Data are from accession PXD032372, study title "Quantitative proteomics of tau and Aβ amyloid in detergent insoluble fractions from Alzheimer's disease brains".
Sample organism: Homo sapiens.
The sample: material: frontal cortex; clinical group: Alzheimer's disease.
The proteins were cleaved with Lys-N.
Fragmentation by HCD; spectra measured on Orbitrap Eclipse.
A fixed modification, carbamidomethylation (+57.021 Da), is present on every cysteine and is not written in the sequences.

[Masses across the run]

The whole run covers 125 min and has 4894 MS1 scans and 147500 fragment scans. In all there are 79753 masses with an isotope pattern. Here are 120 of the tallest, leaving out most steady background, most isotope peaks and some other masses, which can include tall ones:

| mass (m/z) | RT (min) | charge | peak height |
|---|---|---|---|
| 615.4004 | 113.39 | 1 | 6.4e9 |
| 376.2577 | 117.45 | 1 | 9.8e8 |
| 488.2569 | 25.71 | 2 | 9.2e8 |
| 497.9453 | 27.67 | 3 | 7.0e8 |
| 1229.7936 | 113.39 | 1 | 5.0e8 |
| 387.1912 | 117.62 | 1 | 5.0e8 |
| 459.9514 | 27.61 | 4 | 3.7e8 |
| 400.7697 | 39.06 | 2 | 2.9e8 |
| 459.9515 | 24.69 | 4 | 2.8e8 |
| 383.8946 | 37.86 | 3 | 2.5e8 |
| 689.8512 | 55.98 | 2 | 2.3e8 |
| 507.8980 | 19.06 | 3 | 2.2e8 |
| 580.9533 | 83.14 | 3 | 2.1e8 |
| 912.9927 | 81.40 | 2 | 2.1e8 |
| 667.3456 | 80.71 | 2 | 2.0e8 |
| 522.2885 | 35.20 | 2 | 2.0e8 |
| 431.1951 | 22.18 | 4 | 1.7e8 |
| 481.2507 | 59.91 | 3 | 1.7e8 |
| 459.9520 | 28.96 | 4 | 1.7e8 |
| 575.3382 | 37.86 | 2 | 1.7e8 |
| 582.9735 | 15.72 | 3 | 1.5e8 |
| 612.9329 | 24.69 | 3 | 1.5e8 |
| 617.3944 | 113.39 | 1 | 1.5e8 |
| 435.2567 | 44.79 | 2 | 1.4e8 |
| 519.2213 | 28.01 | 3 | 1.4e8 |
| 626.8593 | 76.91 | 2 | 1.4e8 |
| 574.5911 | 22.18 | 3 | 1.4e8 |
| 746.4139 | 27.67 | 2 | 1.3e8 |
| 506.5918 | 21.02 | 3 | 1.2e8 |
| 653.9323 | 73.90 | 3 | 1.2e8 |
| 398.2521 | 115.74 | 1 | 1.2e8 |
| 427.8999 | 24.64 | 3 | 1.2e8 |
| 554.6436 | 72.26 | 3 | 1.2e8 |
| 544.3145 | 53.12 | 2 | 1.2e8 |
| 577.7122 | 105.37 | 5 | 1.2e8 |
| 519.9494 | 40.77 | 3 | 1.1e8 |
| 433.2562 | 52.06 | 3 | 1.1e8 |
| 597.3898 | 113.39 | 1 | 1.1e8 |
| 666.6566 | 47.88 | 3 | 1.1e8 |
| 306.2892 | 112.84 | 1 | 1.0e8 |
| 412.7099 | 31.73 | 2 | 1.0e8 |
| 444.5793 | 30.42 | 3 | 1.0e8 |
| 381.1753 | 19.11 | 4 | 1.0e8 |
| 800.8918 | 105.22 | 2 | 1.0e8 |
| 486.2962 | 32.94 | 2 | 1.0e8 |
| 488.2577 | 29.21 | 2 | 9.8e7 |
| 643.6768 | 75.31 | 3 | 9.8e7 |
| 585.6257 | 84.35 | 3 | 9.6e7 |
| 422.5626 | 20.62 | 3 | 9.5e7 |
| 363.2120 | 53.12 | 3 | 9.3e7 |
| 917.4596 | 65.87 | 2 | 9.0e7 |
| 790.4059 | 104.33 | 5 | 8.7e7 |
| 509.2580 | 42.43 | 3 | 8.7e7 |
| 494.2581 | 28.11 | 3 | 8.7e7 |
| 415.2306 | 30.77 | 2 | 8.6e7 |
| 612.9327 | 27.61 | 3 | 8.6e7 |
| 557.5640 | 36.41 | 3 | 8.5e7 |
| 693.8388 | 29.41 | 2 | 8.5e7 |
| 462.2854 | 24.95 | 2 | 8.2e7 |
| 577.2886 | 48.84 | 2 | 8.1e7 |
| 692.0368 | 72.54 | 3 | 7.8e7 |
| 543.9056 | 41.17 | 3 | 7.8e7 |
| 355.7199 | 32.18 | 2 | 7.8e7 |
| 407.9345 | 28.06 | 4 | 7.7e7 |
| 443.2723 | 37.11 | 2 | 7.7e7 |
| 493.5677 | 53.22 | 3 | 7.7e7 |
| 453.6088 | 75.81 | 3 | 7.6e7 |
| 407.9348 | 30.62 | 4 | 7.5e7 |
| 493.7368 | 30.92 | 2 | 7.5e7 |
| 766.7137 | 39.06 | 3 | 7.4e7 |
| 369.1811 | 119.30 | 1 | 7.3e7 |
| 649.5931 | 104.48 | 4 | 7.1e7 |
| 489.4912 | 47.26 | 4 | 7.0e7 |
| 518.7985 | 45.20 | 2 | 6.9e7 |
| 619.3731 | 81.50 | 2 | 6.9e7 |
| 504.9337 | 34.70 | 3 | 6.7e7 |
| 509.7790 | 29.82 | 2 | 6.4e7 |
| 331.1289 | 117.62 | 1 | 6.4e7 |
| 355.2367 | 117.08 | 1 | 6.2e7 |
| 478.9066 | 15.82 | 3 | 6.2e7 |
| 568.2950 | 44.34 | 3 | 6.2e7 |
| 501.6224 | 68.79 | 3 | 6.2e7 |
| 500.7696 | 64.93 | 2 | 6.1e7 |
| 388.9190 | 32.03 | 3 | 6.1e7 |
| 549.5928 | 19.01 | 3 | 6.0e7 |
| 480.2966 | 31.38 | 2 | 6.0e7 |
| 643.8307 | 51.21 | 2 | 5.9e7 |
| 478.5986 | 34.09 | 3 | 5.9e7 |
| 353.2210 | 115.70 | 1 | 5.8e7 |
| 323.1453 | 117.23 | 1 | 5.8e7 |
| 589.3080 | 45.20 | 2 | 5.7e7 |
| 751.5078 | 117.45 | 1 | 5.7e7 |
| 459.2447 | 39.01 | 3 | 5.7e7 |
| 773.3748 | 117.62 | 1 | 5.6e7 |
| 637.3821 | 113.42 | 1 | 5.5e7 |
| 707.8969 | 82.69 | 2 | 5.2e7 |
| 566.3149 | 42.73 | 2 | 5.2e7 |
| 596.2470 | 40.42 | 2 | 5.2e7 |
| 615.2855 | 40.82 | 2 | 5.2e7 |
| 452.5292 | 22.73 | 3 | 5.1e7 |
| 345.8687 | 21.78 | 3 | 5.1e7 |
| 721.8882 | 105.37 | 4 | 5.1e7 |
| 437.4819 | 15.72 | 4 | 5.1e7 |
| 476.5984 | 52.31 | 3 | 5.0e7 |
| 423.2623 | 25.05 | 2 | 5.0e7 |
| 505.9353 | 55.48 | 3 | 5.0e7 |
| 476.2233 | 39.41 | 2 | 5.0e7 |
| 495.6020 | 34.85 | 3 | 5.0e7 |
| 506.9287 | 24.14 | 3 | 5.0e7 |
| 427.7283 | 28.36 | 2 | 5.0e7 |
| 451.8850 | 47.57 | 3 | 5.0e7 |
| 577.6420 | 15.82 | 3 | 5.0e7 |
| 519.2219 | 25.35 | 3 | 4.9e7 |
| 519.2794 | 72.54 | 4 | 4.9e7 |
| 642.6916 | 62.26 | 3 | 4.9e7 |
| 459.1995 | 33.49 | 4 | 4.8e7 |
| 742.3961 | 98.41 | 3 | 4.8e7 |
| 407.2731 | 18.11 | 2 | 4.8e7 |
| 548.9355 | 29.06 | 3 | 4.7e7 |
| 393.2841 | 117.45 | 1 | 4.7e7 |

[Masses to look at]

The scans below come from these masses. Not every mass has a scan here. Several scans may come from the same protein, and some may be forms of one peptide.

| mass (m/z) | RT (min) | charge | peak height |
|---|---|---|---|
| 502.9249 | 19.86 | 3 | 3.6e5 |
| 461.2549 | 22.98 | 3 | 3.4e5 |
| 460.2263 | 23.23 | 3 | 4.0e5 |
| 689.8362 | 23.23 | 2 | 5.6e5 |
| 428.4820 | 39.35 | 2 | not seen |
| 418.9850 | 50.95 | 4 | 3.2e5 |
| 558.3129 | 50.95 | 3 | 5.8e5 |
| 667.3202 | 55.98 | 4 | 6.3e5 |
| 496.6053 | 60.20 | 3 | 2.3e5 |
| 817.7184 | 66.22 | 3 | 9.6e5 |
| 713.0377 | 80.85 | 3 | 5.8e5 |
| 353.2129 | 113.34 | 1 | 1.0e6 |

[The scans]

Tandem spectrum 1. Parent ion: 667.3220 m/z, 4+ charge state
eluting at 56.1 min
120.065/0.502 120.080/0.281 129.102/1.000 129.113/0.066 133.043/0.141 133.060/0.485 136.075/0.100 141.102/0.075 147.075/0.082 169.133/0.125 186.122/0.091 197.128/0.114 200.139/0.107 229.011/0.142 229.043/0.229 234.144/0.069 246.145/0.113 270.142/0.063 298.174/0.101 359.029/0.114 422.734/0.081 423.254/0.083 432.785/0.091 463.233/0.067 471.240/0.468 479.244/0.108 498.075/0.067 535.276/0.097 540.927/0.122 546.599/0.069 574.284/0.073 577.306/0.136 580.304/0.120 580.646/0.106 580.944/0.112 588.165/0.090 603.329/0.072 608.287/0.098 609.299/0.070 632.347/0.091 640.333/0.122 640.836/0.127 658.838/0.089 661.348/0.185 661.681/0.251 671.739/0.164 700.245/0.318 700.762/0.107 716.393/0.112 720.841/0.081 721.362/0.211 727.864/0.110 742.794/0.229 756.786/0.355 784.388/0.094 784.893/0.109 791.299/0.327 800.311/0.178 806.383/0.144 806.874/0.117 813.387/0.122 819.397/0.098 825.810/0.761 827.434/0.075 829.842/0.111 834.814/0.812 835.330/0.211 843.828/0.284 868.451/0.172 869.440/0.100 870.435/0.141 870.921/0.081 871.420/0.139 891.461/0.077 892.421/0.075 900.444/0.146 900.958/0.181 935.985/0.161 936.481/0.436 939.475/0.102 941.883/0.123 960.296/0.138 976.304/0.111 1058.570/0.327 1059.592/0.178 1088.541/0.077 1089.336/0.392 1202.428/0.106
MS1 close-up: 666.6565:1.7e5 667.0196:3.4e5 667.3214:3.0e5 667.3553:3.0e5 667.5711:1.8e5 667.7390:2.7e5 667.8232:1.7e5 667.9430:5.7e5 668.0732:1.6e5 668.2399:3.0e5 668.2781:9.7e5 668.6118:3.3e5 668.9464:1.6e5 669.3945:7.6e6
Proposed sequence: KEQGQNLARQWNNCAFLESSAKS [90%]
Protein: Ras-related protein Rap-1b (RAP1B, P61224) (or a close relative)
Identified fragments: 120.08 [Imm-F] | 129.11 [Imm-R] | 133.04 [Imm-C(cam)] | 234.14 [y(2)] | 479.24 [y(5)] | 577.31 [b(10)++] | 608.29 [y(6)] | 784.39 [b(13)++] | 784.89 [b(13)++ 13C] | 869.44 [b(8)] | 939.48 [y(9)]

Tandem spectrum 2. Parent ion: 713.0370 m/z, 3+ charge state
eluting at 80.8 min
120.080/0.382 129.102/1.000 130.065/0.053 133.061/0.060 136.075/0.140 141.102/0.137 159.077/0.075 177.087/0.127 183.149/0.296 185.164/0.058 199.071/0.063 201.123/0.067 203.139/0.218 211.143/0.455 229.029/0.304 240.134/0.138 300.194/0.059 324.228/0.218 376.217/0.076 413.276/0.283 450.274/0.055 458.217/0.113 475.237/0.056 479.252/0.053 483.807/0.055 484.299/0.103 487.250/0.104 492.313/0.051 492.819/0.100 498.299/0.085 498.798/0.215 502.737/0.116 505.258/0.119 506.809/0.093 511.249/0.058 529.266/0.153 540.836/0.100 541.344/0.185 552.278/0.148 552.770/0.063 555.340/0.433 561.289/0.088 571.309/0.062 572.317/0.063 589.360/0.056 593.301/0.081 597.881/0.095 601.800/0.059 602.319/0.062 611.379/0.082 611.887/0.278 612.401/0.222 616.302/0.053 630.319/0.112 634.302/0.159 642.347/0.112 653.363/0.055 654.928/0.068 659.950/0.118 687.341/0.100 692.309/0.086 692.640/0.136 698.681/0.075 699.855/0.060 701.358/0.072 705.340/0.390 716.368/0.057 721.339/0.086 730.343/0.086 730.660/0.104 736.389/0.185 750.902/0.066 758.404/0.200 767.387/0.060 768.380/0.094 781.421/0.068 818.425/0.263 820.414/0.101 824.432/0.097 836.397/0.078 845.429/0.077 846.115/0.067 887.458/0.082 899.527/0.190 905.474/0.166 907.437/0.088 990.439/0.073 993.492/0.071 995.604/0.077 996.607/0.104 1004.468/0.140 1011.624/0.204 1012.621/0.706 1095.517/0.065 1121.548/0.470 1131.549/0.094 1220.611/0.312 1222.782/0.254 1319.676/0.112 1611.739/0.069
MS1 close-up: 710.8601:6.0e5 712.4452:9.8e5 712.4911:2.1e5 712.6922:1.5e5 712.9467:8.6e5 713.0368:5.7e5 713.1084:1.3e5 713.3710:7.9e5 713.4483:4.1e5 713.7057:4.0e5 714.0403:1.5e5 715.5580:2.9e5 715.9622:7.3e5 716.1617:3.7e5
Proposed sequence: KETLGTGAFSEVVLAEEKATG [99%]
Protein: Calcium/calmodulin-dependent protein kinase type 1D (CAMK1D, Q8IU85)
Identified fragments: 120.08 [Imm-F] | 159.08 [y(2)-H2O] | 177.09 [y(2)] | 240.13 [b(2)-H2O] | 376.22 [y(4)] | 487.25 [y(5)-H2O] | 505.26 [y(5)] | 552.28 [b(11)-H2O++] | 552.77 [b(11)-NH3++] | 601.80 [b(12)-H2O++] | 634.30 [y(6)] | 705.34 [y(7)] | 758.40 [b(8)] | 818.43 [y(8)] | 887.46 [b(9)-H2O] | 905.47 [b(9)] | 1121.55 [b(11)] | 1220.61 [b(12)] | 1319.68 [b(13)]

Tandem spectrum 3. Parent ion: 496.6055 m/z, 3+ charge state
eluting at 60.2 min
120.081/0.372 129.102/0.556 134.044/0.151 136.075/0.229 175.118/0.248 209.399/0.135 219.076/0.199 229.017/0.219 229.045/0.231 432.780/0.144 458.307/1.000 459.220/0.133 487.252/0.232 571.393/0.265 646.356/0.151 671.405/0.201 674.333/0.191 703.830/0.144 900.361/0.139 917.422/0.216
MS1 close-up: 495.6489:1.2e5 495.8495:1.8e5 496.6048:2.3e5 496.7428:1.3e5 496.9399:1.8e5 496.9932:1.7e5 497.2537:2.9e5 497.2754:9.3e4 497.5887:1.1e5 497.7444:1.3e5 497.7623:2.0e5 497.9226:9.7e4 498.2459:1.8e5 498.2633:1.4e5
Proposed sequence: KESSIENEIAVLR [90%]
Protein: Calcium/calmodulin-dependent protein kinase type 1D (CAMK1D, Q8IU85)
Identified fragments: 175.12 [y(1)] | 458.31 [y(4)] | 459.22 [b(8)++] | 571.39 [y(5)] | 674.33 [b(6)] | 917.42 [b(8)]

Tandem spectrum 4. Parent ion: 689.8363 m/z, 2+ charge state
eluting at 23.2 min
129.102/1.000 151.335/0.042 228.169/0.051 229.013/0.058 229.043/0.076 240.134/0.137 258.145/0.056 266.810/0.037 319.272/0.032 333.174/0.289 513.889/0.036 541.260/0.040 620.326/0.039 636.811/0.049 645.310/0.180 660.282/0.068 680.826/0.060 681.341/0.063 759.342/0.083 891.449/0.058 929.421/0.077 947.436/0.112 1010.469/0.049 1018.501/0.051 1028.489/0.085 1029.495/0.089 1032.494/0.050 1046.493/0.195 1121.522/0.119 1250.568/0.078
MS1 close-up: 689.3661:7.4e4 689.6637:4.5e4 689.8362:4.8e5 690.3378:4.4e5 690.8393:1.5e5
Proposed sequence: KETEGDVTSVKDA [99%]
Protein: T-complex protein 1 subunit theta (CCT8, P50990)
Identified fragments: 228.17 [VK internal] | 240.13 [b(2)-H2O] | 258.15 [b(2)] | 333.17 [y(3)] | 620.33 [y(6)] | 636.81 [b(12)-NH3++] | 645.31 [b(12)++] | 660.28 [b(6)] | 680.83 [precursor-H2O++] | 759.34 [b(7)] | 891.45 [y(9)] | 929.42 [b(9)-H2O] | 947.44 [b(9)] | 1018.50 [a(10)] | 1028.49 [b(10)-H2O] | 1029.50 [b(10)-H2O 13C] | 1046.49 [b(10)] | 1121.52 [y(11)] | 1250.57 [y(12)]

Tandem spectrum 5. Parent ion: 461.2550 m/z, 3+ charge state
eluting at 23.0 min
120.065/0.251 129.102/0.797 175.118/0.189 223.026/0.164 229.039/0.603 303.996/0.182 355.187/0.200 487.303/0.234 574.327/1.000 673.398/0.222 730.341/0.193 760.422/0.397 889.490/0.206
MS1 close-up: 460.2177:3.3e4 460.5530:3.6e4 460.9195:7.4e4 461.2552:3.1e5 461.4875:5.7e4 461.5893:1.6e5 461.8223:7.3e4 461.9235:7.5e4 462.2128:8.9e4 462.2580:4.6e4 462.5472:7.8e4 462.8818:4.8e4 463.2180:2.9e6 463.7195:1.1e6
Proposed sequence: KNIHESVSAQIR [99%]
Protein: Calcium/calmodulin-dependent protein kinase type 1D (CAMK1D, Q8IU85)
Identified fragments: 175.12 [y(1)] | 355.19 [b(6)++] | 487.30 [y(4)] | 574.33 [y(5)] | 673.40 [y(6)] | 760.42 [y(7)] | 889.49 [y(8)]

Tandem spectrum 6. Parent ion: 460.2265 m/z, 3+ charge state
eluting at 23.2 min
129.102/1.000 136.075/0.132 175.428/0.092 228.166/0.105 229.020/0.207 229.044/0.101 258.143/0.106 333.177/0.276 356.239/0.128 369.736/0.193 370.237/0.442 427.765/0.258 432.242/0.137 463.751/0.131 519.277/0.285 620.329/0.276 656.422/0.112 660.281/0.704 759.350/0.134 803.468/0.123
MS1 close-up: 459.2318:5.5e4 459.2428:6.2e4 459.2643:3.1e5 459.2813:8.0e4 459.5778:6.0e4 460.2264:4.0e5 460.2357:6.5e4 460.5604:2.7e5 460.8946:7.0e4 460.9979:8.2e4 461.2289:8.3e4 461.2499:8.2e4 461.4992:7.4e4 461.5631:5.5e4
Same neutral mass as scan 4, in a different charge state and at about the same time. Shared peaks include that scan's b(2), b(6), b(7), y(3) and y(6).
Proposed sequence: KETEGDVTSVKDA [99%]
Protein: T-complex protein 1 subunit theta (CCT8, P50990)
Identified fragments: 258.14 [b(2)] | 333.18 [y(3)] | 432.24 [y(4)] | 519.28 [y(5)] | 620.33 [y(6)] | 660.28 [b(6)] | 759.35 [b(7)]

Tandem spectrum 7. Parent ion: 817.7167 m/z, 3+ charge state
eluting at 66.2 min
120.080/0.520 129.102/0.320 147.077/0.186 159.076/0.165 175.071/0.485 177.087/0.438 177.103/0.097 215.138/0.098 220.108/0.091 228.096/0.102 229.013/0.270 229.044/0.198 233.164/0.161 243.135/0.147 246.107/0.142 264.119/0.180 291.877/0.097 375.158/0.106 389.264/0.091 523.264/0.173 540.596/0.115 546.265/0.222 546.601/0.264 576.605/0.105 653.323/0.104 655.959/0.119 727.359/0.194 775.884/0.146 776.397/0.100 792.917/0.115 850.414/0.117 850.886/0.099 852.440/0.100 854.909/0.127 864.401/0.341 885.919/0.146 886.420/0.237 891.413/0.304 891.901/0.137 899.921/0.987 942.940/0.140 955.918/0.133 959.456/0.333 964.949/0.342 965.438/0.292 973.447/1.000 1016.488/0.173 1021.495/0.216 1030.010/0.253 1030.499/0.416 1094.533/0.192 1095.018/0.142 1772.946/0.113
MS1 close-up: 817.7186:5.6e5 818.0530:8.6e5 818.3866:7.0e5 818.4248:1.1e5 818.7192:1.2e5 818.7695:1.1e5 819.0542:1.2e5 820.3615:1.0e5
Proposed sequence: KEQGQNLARQWNNCAFLESSA [90%]
Protein: Ras-related protein Rap-1b (RAP1B, P61224) (or a close relative)
Identified fragments: 120.08 [Imm-F] | 147.08 [SS-CO internal] | 159.08 [y(2)-H2O] | 175.07 [SS internal] | 177.09 [y(2)] | 215.14 [LE-CO internal] | 243.14 [LE internal] | 246.11 [y(3)-H2O] | 264.12 [y(3)] | 375.16 [y(4)-H2O] | 653.32 [y(6)] | 727.36 [b(12)++] | 775.88 [b(13)-NH3++] | 864.40 [b(14)++] | 891.41 [b(15)-NH3++] | 899.92 [b(15)++] | 964.95 [b(16)-NH3++] | 973.45 [b(16)++] | 1021.50 [b(17)-NH3++] | 1030.01 [b(17)++] | 1094.53 [b(18)++]

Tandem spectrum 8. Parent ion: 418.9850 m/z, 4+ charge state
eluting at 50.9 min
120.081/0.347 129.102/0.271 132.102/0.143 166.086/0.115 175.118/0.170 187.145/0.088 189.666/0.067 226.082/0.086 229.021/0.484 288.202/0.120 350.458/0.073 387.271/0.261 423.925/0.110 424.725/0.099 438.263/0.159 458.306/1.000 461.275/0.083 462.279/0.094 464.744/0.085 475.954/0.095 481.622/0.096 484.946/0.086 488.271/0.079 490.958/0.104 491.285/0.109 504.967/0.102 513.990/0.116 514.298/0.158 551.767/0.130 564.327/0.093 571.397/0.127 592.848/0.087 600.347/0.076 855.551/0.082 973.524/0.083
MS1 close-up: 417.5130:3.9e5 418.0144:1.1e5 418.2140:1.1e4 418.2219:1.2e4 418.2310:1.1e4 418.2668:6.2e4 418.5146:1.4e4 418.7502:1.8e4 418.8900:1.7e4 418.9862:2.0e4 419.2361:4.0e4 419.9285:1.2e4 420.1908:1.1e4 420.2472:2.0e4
Relative to scan 3, this peptide measures about 185.12 Da heavier. Recurring here: scan 3's y(1), y(4) and y(5). Moved by the same mass, divided by the ion's charge: that scan's b(8)++ to 551.77 (b(10)++ here).
Proposed sequence: KGKESSIENEIAVLR [90%]
Protein: Calcium/calmodulin-dependent protein kinase type 1D (CAMK1D, Q8IU85)
Identified fragments: 175.12 [y(1)] | 288.20 [y(2)] | 387.27 [y(3)] | 458.31 [y(4)] | 551.77 [b(10)++] | 571.40 [y(5)]

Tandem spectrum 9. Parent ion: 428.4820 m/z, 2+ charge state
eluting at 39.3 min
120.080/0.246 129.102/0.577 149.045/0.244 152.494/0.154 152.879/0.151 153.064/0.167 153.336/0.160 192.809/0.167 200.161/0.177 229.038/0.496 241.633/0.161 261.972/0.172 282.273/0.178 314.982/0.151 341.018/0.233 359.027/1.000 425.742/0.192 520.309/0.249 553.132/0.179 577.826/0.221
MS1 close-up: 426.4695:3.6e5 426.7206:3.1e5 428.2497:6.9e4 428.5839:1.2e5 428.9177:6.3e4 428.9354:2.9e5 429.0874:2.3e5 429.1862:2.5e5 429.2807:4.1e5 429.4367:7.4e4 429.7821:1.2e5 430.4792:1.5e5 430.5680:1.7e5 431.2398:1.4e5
Proposed sequence: no peptide assigned

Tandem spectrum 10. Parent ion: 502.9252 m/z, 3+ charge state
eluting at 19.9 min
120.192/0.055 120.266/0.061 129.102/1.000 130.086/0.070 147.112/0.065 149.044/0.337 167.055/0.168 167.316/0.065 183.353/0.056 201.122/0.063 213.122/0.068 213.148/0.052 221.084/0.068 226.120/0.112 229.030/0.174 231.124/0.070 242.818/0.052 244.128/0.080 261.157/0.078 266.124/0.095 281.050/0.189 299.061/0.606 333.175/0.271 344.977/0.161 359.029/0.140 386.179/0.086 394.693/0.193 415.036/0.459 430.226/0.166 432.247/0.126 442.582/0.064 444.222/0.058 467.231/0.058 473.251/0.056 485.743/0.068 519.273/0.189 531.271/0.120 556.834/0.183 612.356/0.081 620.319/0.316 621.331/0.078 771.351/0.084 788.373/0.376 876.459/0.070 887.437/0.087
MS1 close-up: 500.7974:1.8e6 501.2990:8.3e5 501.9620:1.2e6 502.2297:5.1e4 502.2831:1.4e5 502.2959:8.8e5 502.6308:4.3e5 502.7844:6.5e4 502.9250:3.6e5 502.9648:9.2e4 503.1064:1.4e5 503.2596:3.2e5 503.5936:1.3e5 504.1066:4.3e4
Against scan 4, this peptide measures about 128.10 Da heavier. The peaks in common include that scan's y(3) and y(6). Moved by the same mass: scan 4's b(6) to 788.37 (b(7) here), b(7) to 887.44 (b(8) here).
Proposed sequence: KKETEGDVTSVKDA [90%]
Protein: T-complex protein 1 subunit theta (CCT8, P50990)
Identified fragments: 129.10 [b(2)++] | 201.12 [VT internal] | 244.13 [KD internal] | 333.18 [y(3)] | 386.18 [b(7)-NH3++] | 394.69 [b(7)++] | 430.23 [SVKD internal] | 432.25 [y(4)] | 444.22 [b(8)++] | 485.74 [b(9)-H2O++] | 519.27 [y(5)] | 620.32 [y(6)] | 771.35 [b(7)-NH3] | 788.37 [b(7)] | 887.44 [b(8)]

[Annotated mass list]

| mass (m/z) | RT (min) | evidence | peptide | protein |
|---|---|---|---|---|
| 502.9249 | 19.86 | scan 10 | KKETEGDVTSVKDA | CCT8 |
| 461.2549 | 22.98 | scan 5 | KNIHESVSAQIR | CAMK1D |
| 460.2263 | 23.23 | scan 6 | KETEGDVTSVKDA | CCT8 |
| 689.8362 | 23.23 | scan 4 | KETEGDVTSVKDA | CCT8 |
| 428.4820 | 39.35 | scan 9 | unlabelled | - |
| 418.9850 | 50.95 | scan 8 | KGKESSIENEIAVLR | CAMK1D |
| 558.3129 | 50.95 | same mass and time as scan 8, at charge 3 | KGKESSIENEIAVLR | CAMK1D |
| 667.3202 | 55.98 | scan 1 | KEQGQNLARQWNNCAFLESSAKS | RAP1B (or a close relative) |
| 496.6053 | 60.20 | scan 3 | KESSIENEIAVLR | CAMK1D |
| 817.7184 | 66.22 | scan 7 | KEQGQNLARQWNNCAFLESSA | RAP1B (or a close relative) |
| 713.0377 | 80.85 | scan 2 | KETLGTGAFSEVVLAEEKATG | CAMK1D |
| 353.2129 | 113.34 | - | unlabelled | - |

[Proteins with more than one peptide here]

- Scans 1 and 7: 2 peptides of Ras-related protein Rap-1b (RAP1B, P61224). These scans cover residues 128-150 of its 184 residues. Each could also come from a close relative.
- Scans 2, 3, 5 and 8: 4 peptides of Calcium/calmodulin-dependent protein kinase type 1D (CAMK1D, Q8IU85). These scans cover residues 26-46, 60-74 and 287-298 of its 385 residues.
- Scans 4, 6 and 10: 2 peptides of T-complex protein 1 subunit theta (CCT8, P50990). These scans cover residues 224-237 of its 548 residues.